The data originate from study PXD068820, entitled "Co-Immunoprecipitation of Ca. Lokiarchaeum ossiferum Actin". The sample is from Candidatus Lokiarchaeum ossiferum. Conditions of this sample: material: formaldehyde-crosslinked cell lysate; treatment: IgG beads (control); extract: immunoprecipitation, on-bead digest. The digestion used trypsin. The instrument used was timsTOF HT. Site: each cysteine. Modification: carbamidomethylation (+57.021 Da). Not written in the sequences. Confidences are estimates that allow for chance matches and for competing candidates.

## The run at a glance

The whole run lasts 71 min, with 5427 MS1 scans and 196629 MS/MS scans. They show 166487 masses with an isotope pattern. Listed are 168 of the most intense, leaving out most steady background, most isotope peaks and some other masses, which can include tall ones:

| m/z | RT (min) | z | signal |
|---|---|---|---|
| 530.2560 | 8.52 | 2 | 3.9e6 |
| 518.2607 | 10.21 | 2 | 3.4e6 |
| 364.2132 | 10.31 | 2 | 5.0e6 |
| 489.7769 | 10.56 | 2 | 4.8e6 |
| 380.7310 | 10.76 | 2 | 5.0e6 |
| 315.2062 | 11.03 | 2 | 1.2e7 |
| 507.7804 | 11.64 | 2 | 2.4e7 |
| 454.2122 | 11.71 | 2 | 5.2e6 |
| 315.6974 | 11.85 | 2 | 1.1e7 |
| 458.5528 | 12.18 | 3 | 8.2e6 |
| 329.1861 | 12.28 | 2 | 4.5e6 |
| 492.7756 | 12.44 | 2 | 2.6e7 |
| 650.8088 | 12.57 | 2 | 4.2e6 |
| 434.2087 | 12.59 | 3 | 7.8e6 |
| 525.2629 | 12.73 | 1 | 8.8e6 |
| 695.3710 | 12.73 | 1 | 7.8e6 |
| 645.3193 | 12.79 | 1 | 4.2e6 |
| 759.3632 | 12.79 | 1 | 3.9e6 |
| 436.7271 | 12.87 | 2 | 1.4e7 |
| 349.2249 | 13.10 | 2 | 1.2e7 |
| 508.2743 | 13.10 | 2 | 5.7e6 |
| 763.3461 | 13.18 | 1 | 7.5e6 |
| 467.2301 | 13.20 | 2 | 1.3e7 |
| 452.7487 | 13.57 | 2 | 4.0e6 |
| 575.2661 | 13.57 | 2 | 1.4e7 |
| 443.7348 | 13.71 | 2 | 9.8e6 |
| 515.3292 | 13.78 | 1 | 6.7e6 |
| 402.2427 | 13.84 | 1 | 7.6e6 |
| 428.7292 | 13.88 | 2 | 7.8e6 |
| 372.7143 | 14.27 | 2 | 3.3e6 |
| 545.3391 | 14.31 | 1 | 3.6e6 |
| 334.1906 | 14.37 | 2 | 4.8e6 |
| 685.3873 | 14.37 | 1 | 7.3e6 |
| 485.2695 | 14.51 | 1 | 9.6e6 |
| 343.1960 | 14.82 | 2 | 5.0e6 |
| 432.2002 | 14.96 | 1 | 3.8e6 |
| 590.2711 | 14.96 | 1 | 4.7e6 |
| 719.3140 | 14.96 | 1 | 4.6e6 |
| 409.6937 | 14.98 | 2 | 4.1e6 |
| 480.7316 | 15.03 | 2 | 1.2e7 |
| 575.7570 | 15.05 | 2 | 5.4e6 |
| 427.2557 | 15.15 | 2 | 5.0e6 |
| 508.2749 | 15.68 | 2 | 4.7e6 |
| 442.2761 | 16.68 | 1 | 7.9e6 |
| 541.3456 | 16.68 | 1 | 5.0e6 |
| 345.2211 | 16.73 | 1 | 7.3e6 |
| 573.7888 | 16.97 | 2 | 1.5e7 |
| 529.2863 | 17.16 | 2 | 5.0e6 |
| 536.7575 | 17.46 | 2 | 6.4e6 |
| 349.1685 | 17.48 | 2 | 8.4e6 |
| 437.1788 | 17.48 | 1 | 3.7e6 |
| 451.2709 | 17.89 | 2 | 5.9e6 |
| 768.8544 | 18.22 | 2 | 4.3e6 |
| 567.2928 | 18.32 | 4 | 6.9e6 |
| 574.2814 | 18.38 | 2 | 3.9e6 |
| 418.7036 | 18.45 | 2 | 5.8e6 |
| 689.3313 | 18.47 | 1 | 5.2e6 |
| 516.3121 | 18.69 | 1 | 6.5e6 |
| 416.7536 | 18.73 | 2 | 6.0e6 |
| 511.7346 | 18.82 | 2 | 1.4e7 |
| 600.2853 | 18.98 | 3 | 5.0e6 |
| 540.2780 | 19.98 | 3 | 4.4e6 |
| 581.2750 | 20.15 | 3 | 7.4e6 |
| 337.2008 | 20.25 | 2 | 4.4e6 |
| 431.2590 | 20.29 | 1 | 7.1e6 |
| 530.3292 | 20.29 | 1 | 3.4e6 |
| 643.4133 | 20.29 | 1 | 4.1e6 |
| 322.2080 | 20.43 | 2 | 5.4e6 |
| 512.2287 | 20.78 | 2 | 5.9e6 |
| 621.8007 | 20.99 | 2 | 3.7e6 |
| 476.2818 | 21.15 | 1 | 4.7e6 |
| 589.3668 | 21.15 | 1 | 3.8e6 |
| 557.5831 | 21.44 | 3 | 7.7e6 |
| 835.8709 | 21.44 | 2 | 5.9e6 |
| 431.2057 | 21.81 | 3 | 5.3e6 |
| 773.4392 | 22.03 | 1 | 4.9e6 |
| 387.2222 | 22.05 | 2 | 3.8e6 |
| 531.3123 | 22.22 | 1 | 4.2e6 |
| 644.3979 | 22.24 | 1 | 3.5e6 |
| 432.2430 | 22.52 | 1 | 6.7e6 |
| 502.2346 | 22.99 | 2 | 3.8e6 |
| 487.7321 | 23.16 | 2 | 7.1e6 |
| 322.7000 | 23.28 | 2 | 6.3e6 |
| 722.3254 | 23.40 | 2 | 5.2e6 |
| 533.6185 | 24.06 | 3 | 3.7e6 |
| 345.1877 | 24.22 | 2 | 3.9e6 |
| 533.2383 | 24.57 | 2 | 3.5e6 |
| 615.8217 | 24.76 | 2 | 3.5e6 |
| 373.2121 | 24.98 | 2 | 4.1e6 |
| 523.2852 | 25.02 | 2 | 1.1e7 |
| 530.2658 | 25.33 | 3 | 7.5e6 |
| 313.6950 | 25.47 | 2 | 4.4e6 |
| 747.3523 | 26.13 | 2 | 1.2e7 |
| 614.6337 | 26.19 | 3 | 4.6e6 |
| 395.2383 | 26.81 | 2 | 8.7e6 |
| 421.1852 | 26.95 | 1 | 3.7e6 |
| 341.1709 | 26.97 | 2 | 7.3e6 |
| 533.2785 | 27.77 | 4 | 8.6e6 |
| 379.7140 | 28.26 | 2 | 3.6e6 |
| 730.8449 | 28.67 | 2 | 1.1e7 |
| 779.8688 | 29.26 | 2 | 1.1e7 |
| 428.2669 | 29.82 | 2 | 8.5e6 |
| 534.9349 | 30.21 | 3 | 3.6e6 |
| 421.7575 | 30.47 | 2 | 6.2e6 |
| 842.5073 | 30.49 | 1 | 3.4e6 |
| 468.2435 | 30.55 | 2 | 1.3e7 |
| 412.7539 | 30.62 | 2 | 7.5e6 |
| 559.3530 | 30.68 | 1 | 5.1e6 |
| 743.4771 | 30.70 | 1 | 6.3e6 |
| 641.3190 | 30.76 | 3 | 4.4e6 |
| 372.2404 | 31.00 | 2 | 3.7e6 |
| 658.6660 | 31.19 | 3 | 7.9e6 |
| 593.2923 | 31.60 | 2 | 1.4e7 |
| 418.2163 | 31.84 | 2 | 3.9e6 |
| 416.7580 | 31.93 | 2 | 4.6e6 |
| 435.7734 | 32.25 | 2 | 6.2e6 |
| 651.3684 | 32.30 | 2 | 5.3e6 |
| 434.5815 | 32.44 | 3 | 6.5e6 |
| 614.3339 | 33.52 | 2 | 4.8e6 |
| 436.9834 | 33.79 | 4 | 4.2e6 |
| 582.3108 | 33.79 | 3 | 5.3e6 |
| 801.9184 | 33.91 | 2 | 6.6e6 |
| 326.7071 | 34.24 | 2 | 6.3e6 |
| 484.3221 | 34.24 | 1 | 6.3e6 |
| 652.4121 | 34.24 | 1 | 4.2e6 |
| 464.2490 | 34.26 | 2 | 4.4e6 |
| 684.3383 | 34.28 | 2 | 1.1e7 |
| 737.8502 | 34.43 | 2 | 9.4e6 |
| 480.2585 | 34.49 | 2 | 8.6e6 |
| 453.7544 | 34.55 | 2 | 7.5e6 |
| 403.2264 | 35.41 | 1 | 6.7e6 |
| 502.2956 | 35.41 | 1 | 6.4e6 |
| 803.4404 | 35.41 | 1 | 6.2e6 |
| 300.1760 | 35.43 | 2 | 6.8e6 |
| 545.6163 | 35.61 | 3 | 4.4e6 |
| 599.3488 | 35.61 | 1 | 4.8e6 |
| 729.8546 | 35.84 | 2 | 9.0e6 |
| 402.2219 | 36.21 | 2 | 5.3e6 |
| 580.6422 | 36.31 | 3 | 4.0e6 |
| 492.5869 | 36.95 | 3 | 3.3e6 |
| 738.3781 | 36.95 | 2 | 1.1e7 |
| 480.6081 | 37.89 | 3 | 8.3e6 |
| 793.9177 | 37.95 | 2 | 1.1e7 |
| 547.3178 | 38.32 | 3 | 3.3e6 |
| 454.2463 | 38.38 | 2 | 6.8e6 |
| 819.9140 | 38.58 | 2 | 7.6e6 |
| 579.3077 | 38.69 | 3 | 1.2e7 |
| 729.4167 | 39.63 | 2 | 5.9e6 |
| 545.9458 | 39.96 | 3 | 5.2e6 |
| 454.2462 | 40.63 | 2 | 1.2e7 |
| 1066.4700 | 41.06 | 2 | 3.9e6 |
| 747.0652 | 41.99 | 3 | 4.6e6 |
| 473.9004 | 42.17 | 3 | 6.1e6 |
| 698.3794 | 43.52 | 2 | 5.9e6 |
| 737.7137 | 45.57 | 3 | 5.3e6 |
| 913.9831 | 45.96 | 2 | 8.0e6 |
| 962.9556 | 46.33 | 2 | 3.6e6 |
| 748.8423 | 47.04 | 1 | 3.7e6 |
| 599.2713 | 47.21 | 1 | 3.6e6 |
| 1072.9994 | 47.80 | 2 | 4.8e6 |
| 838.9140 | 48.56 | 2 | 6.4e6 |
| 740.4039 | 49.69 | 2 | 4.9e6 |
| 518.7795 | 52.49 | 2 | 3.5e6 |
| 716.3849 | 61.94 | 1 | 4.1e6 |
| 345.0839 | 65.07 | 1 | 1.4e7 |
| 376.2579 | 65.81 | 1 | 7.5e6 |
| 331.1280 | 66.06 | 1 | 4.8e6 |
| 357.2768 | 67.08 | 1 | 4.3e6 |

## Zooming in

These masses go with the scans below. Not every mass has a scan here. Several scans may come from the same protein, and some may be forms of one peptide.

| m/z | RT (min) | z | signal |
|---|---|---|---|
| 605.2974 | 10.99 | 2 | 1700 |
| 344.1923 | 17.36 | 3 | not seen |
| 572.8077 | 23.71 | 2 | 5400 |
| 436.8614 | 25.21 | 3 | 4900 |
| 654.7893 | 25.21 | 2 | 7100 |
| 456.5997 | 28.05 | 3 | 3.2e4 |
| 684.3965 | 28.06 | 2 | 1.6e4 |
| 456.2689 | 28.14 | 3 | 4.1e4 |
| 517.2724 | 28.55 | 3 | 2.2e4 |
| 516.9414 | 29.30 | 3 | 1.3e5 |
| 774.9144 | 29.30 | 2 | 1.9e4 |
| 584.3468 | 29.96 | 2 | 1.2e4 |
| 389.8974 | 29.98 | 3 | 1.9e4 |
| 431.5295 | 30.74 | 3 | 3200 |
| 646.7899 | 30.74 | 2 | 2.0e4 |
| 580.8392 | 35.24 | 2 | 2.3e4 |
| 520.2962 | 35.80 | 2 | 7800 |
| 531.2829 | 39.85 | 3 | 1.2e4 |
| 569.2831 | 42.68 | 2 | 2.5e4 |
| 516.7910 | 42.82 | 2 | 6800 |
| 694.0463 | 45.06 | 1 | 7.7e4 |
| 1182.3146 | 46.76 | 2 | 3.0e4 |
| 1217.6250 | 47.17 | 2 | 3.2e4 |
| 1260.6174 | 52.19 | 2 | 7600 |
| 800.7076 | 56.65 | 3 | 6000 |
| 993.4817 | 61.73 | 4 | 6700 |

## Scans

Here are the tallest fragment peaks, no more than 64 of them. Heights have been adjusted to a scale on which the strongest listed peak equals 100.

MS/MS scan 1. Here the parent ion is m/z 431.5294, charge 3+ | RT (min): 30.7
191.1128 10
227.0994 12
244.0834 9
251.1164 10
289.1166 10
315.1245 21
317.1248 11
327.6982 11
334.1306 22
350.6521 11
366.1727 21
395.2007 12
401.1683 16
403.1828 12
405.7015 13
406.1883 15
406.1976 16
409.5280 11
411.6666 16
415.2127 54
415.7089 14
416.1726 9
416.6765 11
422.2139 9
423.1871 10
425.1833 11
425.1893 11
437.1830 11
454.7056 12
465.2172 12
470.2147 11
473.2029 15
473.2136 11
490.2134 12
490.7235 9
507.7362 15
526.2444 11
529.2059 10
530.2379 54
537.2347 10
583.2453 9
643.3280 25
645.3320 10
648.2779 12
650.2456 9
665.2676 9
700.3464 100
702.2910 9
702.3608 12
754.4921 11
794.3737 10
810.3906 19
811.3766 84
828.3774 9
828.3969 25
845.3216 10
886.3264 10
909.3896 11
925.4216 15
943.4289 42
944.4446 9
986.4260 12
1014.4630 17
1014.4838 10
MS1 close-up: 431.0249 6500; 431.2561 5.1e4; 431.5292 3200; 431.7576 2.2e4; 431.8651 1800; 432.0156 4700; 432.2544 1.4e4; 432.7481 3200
Peaks accounted for: {"415.21": "y3", "530.24": "y4", "643.33": "y5", "700.35": "y6", "828.40": "y7", "943.43": "y8", "1014.46": "y9", "507.74": "y9++", "810.39": "y7-H2O", "811.38": "y7-NH3", "405.70": "y7-H2O++", "406.19": "y7-NH3++", "925.42": "y8-H2O", "251.12": "a2"}
ID: MFADQGIDHMK (confident)

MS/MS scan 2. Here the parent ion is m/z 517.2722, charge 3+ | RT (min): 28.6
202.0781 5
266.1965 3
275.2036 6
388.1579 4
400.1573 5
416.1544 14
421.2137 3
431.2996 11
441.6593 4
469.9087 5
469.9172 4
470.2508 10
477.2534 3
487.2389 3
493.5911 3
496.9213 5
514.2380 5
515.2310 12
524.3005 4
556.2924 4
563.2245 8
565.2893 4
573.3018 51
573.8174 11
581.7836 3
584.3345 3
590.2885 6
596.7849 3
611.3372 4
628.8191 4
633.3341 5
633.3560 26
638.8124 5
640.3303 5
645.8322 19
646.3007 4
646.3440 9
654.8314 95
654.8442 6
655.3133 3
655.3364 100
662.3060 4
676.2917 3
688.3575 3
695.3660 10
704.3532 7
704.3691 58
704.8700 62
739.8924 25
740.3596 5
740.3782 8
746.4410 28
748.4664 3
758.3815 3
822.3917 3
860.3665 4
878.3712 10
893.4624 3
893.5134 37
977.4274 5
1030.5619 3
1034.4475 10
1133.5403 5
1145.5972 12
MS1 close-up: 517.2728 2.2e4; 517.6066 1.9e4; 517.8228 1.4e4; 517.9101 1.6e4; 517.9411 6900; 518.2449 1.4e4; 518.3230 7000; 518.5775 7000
Peaks accounted for: {"275.20": "y2", "431.30": "y4", "633.36": "y6", "746.44": "y7", "893.51": "y8", "1030.56": "y9", "1145.60": "y10", "573.30": "y10++", "654.83": "y11++", "704.37": "y12++", "469.92": "y12+++", "739.89": "y13++", "493.59": "y13+++", "645.83": "y11-H2O++", "695.37": "y12-H2O++", "416.15": "int(YN[Deamidated]H)", "563.22": "int(YN[Deamidated]HF)", "655.34": "y11++ isotope", "704.87": "y12++ isotope"}
ID: AAVYN[Deamidated]HFISDGVKK (confident)

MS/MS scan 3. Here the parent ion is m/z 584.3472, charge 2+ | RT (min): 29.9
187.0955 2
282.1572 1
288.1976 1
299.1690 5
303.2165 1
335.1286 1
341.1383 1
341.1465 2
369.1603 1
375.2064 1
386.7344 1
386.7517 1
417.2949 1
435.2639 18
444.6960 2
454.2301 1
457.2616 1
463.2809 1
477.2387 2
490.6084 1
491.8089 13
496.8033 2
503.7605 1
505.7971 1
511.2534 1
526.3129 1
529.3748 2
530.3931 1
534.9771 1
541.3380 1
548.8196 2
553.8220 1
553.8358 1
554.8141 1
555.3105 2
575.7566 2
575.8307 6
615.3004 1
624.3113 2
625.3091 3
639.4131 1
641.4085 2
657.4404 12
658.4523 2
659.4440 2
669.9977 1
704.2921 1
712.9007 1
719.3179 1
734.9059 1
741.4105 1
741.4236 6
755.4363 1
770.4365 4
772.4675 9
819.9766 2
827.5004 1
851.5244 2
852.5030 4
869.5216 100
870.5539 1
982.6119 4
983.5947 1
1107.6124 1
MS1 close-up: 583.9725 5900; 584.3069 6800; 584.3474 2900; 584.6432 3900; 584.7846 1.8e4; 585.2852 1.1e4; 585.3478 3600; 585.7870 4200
Peaks accounted for: {"303.22": "y2", "529.37": "y4", "657.44": "y5", "772.47": "y6", "386.73": "y6++", "869.52": "y7", "435.26": "y7++", "982.61": "y8", "491.81": "y8++", "548.82": "y9++", "299.17": "b3", "511.25": "b5", "755.44": "y6-NH3", "851.52": "y7-H2O", "852.50": "y7-NH3", "575.83": "p-NH3++", "341.15": "int(PDQ)", "454.23": "int(IPDQ)"}
ID: ANIPDQIIRK (confident)

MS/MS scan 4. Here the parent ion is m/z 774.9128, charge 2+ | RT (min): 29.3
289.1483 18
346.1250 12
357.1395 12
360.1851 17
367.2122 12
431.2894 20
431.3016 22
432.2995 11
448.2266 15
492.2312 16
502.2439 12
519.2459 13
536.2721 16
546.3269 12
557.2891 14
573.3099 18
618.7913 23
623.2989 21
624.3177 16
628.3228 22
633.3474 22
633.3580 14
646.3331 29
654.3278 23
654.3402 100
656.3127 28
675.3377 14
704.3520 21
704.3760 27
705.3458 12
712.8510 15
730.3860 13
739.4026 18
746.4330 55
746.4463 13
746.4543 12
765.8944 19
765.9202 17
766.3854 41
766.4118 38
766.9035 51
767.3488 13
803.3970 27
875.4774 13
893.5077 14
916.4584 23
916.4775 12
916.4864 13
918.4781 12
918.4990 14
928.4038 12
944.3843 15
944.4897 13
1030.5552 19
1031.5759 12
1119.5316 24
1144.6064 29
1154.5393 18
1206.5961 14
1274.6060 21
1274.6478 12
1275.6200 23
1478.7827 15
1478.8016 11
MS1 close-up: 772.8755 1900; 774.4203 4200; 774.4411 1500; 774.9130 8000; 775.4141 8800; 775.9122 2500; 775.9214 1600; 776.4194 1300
Compared with scan 2, this peptide measures about 0.98 Da lighter. Recurring here: scan 2's y4, y6, y7, y8 and y9. Shifted by that mass, divided by the ion's charge: that scan's y10 to 1144.61, y11++ to 654.34, y13++ to 739.40.
Peaks accounted for: {"431.30": "y4", "546.33": "y5", "633.36": "y6", "746.45": "y7", "893.51": "y8", "1030.56": "y9", "1144.61": "y10", "654.34": "y11++", "739.40": "y13++", "519.25": "b5", "656.31": "b6", "803.40": "b7", "916.46": "b8", "502.24": "b9++", "1274.61": "b12", "730.39": "y13-H2O++", "628.32": "a6", "765.89": "p-H2O++", "766.41": "p-NH3++", "1275.62": "b12 isotope"}
ID: AAVYNHFISDGVKK (confident)

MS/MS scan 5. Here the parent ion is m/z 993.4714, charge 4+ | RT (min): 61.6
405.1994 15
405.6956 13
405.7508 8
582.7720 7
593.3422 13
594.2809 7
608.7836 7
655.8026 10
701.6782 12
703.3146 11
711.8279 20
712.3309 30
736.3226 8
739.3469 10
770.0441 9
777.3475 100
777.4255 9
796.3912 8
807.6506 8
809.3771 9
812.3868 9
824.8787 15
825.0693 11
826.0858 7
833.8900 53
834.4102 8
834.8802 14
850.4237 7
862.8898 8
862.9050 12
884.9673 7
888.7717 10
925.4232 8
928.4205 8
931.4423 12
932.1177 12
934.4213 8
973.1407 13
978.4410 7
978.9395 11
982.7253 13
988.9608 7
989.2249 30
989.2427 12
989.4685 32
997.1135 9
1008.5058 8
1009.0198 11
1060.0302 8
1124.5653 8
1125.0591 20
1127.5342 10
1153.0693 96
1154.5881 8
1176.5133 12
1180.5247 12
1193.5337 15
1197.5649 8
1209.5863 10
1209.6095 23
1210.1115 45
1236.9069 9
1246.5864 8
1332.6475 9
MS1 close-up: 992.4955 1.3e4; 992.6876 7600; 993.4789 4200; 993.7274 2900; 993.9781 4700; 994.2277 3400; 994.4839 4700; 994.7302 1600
Peaks accounted for: -
ID: unassigned

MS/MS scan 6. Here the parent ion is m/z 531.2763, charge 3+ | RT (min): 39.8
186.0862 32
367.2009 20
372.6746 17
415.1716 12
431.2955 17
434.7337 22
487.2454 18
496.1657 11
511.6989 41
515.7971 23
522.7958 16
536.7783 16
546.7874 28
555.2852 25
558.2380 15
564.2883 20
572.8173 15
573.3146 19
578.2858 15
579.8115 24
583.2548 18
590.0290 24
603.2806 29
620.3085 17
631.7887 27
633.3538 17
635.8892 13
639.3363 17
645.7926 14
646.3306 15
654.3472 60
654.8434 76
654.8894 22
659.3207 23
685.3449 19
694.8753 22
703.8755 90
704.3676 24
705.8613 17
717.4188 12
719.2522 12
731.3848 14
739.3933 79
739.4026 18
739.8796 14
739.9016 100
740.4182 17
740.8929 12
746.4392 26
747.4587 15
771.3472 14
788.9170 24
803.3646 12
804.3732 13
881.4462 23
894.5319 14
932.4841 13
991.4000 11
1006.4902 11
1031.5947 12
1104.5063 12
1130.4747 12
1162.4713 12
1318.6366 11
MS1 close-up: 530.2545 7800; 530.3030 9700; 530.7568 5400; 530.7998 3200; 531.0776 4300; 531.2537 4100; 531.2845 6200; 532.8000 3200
Relative to scan 4, this peptide measures about 43.00 Da heavier. Shared peaks include that scan's y4, y6, y7, y11++ and y13++.
Peaks accounted for: {"431.30": "y4", "633.35": "y6", "746.44": "y7", "515.80": "y9++", "572.82": "y10++", "654.35": "y11++", "703.88": "y12++", "739.39": "y13++", "186.09": "b2", "659.32": "b12++", "564.29": "y10-NH3++", "694.88": "y12-H2O++", "415.17": "int(YNH)", "573.31": "y10++ isotope", "654.84": "y11++ isotope", "739.90": "y13++ isotope"}
ID: [Carbamyl]-AAVYNHFISDGVKK (likely)

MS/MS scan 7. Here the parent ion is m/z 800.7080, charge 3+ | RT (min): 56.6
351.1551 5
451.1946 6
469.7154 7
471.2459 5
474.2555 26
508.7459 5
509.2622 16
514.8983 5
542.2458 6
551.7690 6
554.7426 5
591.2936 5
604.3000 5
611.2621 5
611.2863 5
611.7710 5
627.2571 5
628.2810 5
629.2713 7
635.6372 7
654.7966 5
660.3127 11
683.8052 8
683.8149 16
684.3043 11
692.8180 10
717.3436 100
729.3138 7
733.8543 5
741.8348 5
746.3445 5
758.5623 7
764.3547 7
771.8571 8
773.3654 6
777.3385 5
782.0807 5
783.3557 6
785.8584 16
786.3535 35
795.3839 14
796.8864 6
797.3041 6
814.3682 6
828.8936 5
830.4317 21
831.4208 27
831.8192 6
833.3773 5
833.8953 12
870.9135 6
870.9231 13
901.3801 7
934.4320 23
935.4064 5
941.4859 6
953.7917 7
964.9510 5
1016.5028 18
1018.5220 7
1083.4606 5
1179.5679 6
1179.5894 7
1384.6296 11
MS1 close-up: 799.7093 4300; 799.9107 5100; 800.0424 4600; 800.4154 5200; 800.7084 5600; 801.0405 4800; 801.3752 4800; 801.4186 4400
Peaks accounted for: {"474.26": "y4", "660.31": "y6", "717.34": "y7", "830.43": "y8", "1016.50": "y9", "508.75": "y9++", "1179.57": "y10", "733.85": "y12++", "833.38": "b7", "934.43": "b8", "611.29": "b10++", "1384.63": "b11", "692.82": "b11++", "785.86": "b12++", "870.91": "b14++", "683.81": "b11-H2O++", "684.30": "b11-NH3++", "777.34": "b12-NH3++", "833.90": "b13-NH3++"}
ID: DRMTTDITWTYWIGGEPTEK (probable)

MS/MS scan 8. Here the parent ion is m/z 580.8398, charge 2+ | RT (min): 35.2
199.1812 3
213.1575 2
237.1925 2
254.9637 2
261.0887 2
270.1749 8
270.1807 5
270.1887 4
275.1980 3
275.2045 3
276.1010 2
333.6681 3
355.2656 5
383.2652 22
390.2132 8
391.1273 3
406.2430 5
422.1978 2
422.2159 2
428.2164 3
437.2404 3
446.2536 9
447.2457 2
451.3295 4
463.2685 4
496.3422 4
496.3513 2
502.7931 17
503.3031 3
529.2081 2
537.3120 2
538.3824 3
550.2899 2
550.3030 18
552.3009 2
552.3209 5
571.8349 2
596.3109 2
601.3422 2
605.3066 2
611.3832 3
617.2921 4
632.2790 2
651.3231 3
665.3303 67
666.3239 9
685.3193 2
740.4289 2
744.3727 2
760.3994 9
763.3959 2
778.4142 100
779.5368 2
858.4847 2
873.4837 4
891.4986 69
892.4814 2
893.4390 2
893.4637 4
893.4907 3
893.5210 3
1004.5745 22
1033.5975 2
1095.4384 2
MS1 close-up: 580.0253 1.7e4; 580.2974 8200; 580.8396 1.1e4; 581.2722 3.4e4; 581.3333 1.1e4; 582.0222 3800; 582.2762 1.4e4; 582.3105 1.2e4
Peaks accounted for: {"275.20": "y2", "406.24": "y3", "463.27": "y4", "550.30": "y5", "665.33": "y6", "778.41": "y7", "891.50": "y8", "446.25": "y8++", "1004.57": "y9", "502.79": "y9++", "552.32": "y10++", "270.18": "b3", "383.27": "b4", "496.35": "b5", "611.38": "b6", "760.40": "y7-H2O", "873.48": "y8-H2O", "437.24": "y8-H2O++", "571.83": "p-H2O++", "213.16": "int(VL)", "276.10": "int(SGM)", "391.13": "int(DSGM)"}
ID: GVLLIDSGMKK (confident)

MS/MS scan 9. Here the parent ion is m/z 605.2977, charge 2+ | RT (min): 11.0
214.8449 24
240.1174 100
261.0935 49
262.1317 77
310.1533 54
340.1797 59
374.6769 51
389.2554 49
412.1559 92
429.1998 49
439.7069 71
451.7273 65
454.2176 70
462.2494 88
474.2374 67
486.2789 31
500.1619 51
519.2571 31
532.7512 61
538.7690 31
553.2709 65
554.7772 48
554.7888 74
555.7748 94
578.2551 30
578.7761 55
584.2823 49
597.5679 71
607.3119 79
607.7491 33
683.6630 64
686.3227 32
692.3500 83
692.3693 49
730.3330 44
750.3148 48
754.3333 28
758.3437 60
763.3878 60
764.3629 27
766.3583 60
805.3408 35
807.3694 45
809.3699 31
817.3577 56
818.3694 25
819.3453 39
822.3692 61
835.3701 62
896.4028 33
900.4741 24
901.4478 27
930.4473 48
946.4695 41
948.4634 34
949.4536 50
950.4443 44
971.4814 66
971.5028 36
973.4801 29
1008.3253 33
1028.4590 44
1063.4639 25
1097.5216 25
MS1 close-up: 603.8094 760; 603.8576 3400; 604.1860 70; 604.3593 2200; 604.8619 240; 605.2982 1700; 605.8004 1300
Peaks accounted for: {"462.25": "y4", "692.35": "y6", "763.39": "y7", "971.48": "y9", "554.78": "y10++", "310.15": "b3", "374.68": "b7++", "835.37": "b8", "948.46": "b9", "1063.46": "b10", "429.20": "b4-H2O", "730.33": "b7-H2O", "817.36": "b8-H2O", "930.45": "b9-H2O"}
ID: THAHATESIDK (confident)

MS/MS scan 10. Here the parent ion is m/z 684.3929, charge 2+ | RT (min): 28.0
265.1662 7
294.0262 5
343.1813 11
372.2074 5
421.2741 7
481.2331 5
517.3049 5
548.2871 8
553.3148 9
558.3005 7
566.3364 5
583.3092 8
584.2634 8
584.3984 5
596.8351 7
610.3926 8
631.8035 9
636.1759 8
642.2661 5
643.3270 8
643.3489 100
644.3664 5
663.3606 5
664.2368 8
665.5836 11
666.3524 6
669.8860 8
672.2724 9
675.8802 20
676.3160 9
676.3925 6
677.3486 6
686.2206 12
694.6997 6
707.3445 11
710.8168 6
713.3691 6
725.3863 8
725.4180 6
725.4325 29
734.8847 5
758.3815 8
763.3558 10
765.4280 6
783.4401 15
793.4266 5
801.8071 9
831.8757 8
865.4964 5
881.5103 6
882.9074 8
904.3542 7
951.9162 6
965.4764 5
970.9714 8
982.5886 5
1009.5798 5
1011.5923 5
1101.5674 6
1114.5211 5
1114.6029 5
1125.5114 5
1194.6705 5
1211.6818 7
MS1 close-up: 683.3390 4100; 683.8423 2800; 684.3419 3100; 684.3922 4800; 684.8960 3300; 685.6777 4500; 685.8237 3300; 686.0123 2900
Peaks accounted for: {"643.35": "y6", "758.38": "y7", "1211.68": "y11", "610.39": "b5", "725.43": "b6", "881.51": "b8", "1009.58": "b9", "1194.67": "y11-NH3", "765.43": "b7-NH3", "675.88": "p-NH3++"}
ID: RQVLLN[Deamidated]GVQPSR (possible)

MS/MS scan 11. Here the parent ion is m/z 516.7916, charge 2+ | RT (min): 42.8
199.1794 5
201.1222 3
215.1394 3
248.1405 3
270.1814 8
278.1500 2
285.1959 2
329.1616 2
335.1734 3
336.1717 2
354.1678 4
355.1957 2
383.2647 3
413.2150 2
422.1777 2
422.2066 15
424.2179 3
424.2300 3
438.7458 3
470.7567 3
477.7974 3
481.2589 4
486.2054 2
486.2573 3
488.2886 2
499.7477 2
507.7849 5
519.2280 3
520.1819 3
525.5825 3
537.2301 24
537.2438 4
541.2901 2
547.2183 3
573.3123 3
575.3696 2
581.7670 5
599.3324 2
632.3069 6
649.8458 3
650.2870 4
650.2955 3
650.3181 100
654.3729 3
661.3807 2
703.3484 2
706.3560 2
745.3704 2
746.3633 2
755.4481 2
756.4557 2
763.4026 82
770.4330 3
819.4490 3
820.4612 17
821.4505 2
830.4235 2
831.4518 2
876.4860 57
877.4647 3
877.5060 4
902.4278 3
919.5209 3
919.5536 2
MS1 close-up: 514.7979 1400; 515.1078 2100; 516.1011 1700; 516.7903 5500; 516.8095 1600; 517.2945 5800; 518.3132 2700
Compared with scan 8, this peptide measures about 128.10 Da lighter. Recurring here: that scan's b3 and b4. Shifted by that mass: scan 8's y3 to 278.15 (y2 here), y4 to 335.17 (y3 here), y5 to 422.21 (y4 here), y6 to 537.23 (y5 here), y7 to 650.32 (y6 here).
Peaks accounted for: {"278.15": "y2", "335.17": "y3", "422.21": "y4", "537.23": "y5", "650.32": "y6", "763.40": "y7", "876.49": "y8", "438.75": "y8++", "270.18": "b3", "383.26": "b4", "519.23": "y5-H2O", "632.31": "y6-H2O", "507.78": "p-H2O++"}
ID: GVLLIDSGMK (confident)

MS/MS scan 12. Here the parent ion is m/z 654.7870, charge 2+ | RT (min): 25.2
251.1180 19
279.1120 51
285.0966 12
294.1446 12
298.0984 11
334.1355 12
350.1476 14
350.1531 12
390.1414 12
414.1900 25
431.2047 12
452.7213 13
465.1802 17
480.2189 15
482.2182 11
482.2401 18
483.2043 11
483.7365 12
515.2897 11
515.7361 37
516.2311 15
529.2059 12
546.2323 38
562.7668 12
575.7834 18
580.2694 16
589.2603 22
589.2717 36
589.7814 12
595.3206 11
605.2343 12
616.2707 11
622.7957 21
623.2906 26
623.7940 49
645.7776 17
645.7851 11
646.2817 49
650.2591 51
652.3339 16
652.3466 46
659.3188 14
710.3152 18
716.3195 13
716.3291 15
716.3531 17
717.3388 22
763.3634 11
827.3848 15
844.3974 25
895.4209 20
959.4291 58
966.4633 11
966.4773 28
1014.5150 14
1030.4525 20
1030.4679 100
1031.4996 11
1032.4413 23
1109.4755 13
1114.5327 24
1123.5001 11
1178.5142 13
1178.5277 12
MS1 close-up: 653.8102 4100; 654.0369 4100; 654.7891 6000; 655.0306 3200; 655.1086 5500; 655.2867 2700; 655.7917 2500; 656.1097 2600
Compared with scan 1, this peptide measures about 15.99 Da heavier. Moved by the same mass: that scan's y3 to 431.20, y4 to 546.23, y5 to 659.32, y6 to 716.33, y7 to 844.40.
Peaks accounted for: {"294.14": "y2", "431.20": "y3", "546.23": "y4", "659.32": "y5", "716.33": "y6", "844.40": "y7", "959.43": "y8", "480.22": "y8++", "1030.47": "y9", "515.74": "y9++", "589.27": "y10++", "279.11": "b2", "350.15": "b3", "465.18": "b4", "650.26": "b6", "529.21": "y4-NH3", "595.32": "y5-CH4SO", "827.38": "y7-NH3", "414.19": "y7-NH3++", "895.42": "y8-CH4SO", "966.46": "y9-CH4SO", "483.74": "y9-CH4SO++", "580.27": "y10-H2O++", "251.12": "a2", "645.79": "p-H2O++", "646.28": "p-NH3++"}
ID: MFADQGIDHM[Oxidation]K (confident)

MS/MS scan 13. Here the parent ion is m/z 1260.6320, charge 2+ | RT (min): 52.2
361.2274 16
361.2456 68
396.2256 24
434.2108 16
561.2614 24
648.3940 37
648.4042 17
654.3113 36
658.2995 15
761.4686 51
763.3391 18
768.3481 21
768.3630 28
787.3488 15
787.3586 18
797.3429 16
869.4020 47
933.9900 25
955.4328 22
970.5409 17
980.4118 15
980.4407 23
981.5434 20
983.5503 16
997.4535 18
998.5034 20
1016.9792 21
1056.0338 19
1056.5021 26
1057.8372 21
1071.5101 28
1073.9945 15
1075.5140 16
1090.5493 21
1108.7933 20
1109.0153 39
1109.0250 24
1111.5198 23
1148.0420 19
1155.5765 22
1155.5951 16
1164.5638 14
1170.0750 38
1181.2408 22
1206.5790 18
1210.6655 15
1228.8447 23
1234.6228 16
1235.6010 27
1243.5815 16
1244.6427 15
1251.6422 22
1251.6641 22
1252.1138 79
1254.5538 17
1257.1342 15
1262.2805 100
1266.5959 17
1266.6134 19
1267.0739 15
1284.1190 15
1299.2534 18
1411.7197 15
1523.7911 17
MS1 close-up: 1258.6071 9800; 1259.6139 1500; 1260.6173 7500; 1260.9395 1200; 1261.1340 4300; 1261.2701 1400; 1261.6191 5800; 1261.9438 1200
Peaks accounted for: {"361.25": "y3", "648.39": "y6", "761.47": "y7", "981.54": "y9", "1523.79": "y14", "933.99": "y17++", "998.50": "y18++", "1155.58": "y21++", "654.31": "b6", "768.35": "b7", "869.40": "b8", "997.45": "b9", "980.44": "b9-NH3", "1206.58": "b11-H2O", "1251.64": "p-H2O++", "1252.11": "p-NH3++"}
ID: [Gln->pyro-Glu]-QVLSNENTQLNSNNGYLSTVTIK (probable)

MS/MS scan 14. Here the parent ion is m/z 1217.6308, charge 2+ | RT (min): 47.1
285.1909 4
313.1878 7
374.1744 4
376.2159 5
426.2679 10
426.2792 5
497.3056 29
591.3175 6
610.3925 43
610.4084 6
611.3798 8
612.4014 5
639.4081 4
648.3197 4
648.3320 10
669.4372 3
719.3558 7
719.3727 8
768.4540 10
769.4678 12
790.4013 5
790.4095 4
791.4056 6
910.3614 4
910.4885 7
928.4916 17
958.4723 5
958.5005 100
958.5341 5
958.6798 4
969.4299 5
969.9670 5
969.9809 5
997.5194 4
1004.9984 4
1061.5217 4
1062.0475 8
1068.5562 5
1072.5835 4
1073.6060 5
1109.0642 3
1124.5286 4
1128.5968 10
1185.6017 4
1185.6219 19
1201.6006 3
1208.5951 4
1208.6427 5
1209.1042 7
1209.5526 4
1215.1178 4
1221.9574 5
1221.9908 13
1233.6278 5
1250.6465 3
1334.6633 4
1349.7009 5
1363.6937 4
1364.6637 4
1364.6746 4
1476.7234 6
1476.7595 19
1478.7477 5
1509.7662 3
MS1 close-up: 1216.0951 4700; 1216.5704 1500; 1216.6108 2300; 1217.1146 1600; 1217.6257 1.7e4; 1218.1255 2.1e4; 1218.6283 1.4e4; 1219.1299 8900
Peaks accounted for: -
ID: no peptide assigned

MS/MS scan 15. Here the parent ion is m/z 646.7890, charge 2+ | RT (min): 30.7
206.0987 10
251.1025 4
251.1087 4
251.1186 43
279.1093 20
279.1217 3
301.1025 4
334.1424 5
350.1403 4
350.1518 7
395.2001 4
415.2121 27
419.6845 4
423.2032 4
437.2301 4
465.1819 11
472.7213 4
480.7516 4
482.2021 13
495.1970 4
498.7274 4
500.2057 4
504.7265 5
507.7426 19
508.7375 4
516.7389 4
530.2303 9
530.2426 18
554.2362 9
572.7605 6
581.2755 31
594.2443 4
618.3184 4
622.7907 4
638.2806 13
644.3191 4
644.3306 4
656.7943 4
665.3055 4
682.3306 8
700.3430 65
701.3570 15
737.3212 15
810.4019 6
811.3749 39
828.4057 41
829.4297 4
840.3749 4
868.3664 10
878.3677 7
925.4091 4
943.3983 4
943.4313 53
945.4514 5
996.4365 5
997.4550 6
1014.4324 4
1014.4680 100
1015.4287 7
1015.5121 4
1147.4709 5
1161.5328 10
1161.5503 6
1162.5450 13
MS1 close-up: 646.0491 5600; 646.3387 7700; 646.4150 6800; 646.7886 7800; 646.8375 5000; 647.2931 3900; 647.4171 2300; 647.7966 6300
The same neutral mass as scan 1, in a different charge state and at about the same time. The peaks in common include scan 1's y3, y4, y6, y7, y8, y9 and y9++.
Peaks accounted for: {"415.21": "y3", "530.24": "y4", "700.34": "y6", "828.41": "y7", "943.43": "y8", "1014.47": "y9", "507.74": "y9++", "1161.53": "y10", "581.28": "y10++", "279.12": "b2", "350.15": "b3", "465.18": "b4", "878.37": "b8", "1015.43": "b9", "682.33": "y6-H2O", "810.40": "y7-H2O", "811.37": "y7-NH3", "925.41": "y8-H2O", "997.46": "y9-NH3", "498.73": "y9-H2O++", "572.76": "y10-NH3++", "251.12": "a2", "638.28": "p-NH3++", "334.14": "int(FAD)", "1162.55": "y10 isotope"}
ID: MFADQGIDHMK (confident)

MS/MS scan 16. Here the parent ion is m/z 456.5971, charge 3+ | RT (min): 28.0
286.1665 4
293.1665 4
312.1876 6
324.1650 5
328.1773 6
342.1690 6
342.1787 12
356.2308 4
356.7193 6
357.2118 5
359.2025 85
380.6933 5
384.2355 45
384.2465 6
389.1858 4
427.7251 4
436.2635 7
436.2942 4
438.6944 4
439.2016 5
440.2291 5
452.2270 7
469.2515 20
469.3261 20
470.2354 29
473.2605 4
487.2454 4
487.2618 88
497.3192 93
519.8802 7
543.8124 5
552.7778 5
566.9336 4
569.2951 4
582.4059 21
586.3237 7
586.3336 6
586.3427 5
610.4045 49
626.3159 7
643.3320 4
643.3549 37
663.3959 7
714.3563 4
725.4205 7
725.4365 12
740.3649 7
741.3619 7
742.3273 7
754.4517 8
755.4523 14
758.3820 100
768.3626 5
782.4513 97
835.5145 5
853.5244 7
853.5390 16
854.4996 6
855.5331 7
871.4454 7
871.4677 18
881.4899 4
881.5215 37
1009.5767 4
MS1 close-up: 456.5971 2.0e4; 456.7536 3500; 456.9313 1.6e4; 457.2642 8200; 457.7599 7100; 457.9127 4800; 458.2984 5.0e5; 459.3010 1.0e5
Peaks accounted for: {"359.20": "y3", "487.26": "y4", "586.33": "y5", "643.35": "y6", "758.38": "y7", "871.47": "y8", "384.24": "b3", "497.32": "b4", "610.40": "b5", "725.44": "b6", "782.45": "b7", "881.52": "b8", "1009.58": "b9", "342.18": "y3-NH3", "469.25": "y4-H2O", "470.24": "y4-NH3", "569.30": "y5-NH3", "626.32": "y6-NH3", "740.36": "y7-H2O", "741.36": "y7-NH3", "427.73": "y8-NH3++", "469.33": "a4", "582.41": "a5", "853.52": "a8"}
ID: RQVLLN[Deamidated]GVQPSR (confident)

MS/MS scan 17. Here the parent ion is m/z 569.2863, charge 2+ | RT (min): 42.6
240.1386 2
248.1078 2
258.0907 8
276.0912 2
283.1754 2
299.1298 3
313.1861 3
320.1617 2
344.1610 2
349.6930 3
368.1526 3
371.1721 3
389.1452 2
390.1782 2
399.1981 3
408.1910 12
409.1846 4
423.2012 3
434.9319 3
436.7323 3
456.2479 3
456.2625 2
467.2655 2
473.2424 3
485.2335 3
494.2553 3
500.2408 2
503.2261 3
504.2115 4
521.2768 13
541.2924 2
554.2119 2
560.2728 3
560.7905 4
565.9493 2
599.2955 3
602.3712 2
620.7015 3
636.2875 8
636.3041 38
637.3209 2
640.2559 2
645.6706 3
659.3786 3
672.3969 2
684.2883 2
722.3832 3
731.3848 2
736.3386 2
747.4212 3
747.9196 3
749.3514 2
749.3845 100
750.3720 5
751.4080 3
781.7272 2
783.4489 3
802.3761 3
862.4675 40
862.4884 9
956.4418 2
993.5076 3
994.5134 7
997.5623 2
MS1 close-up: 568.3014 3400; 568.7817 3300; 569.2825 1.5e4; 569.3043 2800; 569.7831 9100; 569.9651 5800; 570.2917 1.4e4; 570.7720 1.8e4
Peaks accounted for: {"408.19": "y3", "521.28": "y4", "636.30": "y5", "749.38": "y6", "862.47": "y7", "993.51": "y8", "390.18": "y3-H2O", "258.09": "b3-H2O", "371.17": "b4-H2O", "248.11": "a3", "560.27": "p-H2O++", "389.15": "int(DIC)", "473.24": "int(MILD)"}
ID: GSMILDICTK (confident)

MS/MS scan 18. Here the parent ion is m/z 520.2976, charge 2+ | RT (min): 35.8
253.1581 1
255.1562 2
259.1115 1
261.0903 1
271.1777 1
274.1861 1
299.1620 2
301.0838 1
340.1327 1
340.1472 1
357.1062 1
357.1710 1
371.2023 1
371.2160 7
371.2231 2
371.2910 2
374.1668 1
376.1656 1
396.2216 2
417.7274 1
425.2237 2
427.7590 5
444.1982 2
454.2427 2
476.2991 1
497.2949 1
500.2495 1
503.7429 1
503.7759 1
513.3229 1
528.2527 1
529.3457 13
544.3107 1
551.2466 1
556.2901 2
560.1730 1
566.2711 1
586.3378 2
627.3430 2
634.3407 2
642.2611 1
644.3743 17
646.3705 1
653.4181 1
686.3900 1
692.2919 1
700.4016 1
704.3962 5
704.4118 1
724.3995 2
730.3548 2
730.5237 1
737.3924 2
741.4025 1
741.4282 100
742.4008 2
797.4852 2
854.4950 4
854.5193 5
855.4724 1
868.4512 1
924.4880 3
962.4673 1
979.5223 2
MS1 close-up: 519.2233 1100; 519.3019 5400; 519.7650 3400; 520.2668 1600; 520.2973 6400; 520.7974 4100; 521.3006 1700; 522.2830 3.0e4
Relative to scan 3, this peptide measures about 128.10 Da lighter. Moved by the same mass, divided by the ion's charge: scan 3's y5 to 529.35 (y4 here), y6 to 644.37 (y5 here), y7 to 741.43 (y6 here), y7++ to 371.22 (y6++ here), y8 to 854.52 (y7 here).
Peaks accounted for: {"529.35": "y4", "644.37": "y5", "741.43": "y6", "371.22": "y6++", "854.52": "y7", "427.76": "y7++", "396.22": "b4", "627.34": "y5-NH3", "724.40": "y6-NH3", "271.18": "a3"}
ID: ANIPDQIIR (confident)

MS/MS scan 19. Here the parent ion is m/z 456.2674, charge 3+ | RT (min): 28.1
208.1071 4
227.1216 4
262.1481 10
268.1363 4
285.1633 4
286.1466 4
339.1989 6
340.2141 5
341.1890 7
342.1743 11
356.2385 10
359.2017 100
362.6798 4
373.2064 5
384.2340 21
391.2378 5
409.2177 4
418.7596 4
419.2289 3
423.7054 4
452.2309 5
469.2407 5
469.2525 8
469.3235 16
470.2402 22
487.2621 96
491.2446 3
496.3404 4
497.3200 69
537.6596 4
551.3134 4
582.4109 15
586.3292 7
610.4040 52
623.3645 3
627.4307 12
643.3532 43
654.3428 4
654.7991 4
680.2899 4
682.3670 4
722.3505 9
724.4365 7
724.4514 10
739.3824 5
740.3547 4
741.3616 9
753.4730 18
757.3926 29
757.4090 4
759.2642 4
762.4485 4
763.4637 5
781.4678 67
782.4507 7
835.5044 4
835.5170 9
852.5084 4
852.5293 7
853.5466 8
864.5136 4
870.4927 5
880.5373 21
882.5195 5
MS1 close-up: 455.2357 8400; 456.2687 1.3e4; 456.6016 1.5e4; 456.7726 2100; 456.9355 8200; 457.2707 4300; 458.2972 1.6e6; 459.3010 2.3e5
Relative to scan 16, the neutral mass is about 0.99 Da lighter. The peaks in common include that scan's b3, b4, b5, y3, y4, y5 and y6. Moved by the same mass: scan 16's b6 to 724.45, b7 to 781.47, b8 to 880.54, y7 to 757.39, y8 to 870.49.
Peaks accounted for: {"262.15": "y2", "359.20": "y3", "487.26": "y4", "586.33": "y5", "643.35": "y6", "757.39": "y7", "870.49": "y8", "285.16": "b2", "384.23": "b3", "497.32": "b4", "610.40": "b5", "724.45": "b6", "781.47": "b7", "391.24": "b7++", "880.54": "b8", "341.19": "y3-H2O", "342.17": "y3-NH3", "469.25": "y4-H2O", "470.24": "y4-NH3", "739.38": "y7-H2O", "268.14": "b2-NH3", "763.46": "b7-H2O", "356.24": "a3", "469.32": "a4", "582.41": "a5", "753.47": "a7"}
ID: RQVLLNGVQPSR (confident)

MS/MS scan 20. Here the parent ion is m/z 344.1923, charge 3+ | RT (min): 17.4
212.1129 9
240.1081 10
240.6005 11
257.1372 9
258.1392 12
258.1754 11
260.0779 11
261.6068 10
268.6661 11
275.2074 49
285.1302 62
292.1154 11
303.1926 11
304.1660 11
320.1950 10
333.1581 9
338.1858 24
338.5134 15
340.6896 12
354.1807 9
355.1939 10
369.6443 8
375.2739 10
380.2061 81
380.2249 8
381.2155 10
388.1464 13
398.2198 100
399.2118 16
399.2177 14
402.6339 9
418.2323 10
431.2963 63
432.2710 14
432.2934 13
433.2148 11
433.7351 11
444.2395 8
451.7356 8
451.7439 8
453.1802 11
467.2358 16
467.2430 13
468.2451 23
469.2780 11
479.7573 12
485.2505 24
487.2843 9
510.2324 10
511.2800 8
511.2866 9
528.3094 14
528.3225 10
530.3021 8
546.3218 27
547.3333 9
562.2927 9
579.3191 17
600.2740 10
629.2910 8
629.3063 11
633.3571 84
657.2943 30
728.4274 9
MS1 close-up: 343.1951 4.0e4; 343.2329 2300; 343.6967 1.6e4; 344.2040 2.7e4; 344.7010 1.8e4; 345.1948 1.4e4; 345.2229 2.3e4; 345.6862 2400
Relative to scan 4, the neutral mass is about 518.26 Da lighter. Shared peaks include that scan's y4, y5 and y6.
Peaks accounted for: {"275.21": "y2", "431.30": "y4", "546.32": "y5", "633.36": "y6", "285.13": "b2", "398.22": "b3", "485.25": "b4", "600.27": "b5", "657.29": "b6", "528.31": "y5-H2O", "728.43": "y7-H2O", "380.21": "b3-H2O", "467.24": "b4-H2O", "433.74": "b8-H2O++", "257.14": "a2", "629.31": "a6", "338.19": "p-H2O+++", "338.51": "p-NH3+++"}
ID: HFISDGVKK (confident)

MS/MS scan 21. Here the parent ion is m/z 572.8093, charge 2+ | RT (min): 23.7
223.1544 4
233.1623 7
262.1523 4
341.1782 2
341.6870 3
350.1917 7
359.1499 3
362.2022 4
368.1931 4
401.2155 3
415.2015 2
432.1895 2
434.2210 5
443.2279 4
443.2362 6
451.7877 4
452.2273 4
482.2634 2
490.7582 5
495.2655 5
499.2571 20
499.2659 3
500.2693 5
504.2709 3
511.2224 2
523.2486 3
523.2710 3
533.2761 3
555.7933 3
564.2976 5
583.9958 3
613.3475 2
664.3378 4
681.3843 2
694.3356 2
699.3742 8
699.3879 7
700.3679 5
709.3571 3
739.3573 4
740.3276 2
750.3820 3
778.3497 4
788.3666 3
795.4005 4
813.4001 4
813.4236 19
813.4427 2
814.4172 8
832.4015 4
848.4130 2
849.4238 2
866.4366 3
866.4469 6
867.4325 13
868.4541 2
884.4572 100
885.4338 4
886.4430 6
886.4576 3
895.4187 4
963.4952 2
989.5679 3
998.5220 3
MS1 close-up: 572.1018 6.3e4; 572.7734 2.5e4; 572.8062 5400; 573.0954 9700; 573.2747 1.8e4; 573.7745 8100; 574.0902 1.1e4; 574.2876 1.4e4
Peaks accounted for: {"362.20": "y3", "499.27": "y4", "699.37": "y6", "350.19": "y6++", "813.42": "y7", "533.28": "b5", "884.46": "b8", "998.52": "b9", "795.40": "y7-H2O", "866.45": "b8-H2O", "867.43": "b8-NH3", "434.22": "b8-NH3++", "490.76": "b9-H2O++", "233.16": "a2", "564.30": "p-NH3++", "452.23": "int(NSLH)"}
ID: FIANSLHTNK (confident)

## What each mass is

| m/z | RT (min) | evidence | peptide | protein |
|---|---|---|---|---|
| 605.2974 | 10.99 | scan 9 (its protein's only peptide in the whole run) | THAHATESIDK | RNA-binding protein (A0ABY6HSQ1) (rests on one peptide) |
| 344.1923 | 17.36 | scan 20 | HFISDGVKK | C3 of Bos taurus, a contaminant |
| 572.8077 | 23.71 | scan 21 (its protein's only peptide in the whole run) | FIANSLHTNK | Methyltransferase (A0ABY6HTJ4) (rests on one peptide) |
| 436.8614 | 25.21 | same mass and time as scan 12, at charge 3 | MFADQGIDHM[Oxidation]K | Xaa-Pro dipeptidase (A0ABY6HW64) |
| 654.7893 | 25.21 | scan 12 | MFADQGIDHM[Oxidation]K | Xaa-Pro dipeptidase (A0ABY6HW64) |
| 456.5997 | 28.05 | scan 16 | RQVLLN[Deamidated]GVQPSR | C3 of Bos taurus, a contaminant |
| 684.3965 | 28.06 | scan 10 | RQVLLN[Deamidated]GVQPSR (uncertain) | C3 of Bos taurus, a contaminant, if the peptide is right |
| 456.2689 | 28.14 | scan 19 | RQVLLNGVQPSR | C3 of Bos taurus, a contaminant |
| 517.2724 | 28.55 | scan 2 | AAVYN[Deamidated]HFISDGVKK | C3 of Bos taurus, a contaminant |
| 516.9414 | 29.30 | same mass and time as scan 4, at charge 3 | AAVYNHFISDGVKK | C3 of Bos taurus, a contaminant |
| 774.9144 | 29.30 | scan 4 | AAVYNHFISDGVKK | C3 of Bos taurus, a contaminant |
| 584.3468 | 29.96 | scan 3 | ANIPDQIIRK | Xaa-Pro dipeptidase (A0ABY6HW64) |
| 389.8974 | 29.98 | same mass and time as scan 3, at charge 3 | ANIPDQIIRK | Xaa-Pro dipeptidase (A0ABY6HW64) |
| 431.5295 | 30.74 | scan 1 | MFADQGIDHMK | Xaa-Pro dipeptidase (A0ABY6HW64) |
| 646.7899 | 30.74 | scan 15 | MFADQGIDHMK | Xaa-Pro dipeptidase (A0ABY6HW64) |
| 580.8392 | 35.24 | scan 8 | GVLLIDSGMKK | Xaa-Pro dipeptidase (A0ABY6HW64) |
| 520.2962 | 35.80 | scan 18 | ANIPDQIIR | Xaa-Pro dipeptidase (A0ABY6HW64) |
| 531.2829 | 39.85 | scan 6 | [Carbamyl]-AAVYNHFISDGVKK (uncertain) | C3 of Bos taurus, a contaminant, if the peptide is right |
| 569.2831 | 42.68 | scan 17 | GSMILDICTK | C3 of Bos taurus, a contaminant |
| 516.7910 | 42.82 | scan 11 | GVLLIDSGMK | Xaa-Pro dipeptidase (A0ABY6HW64) |
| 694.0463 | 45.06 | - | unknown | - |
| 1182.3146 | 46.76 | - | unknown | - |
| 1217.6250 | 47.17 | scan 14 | unknown | - |
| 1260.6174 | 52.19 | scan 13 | [Gln->pyro-Glu]-QVLSNENTQLNSNNGYLSTVTIK | C3 of Bos taurus, a contaminant |
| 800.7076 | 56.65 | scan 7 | DRMTTDITWTYWIGGEPTEK | Xaa-Pro dipeptidase (A0ABY6HW64) |
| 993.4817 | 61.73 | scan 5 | unknown | - |

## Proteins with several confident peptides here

- Scans 1, 3, 7, 8, 11, 12, 15 and 18: 6 peptides of Xaa-Pro dipeptidase (NEF87_002979, A0ABY6HW64). These scans cover residues 227-257 and 282-302 of its 379 residues.
- Scans 2, 4, 13, 16, 17, 19 and 20: 5 peptides of Complement C3 (C3, Q2UVX4, Bos taurus), a common contaminant. These scans cover residues 67-89, 303-314, 913-926 and 1381-1390 of its 1661 residues. Scans 6 and 10 may belong here too.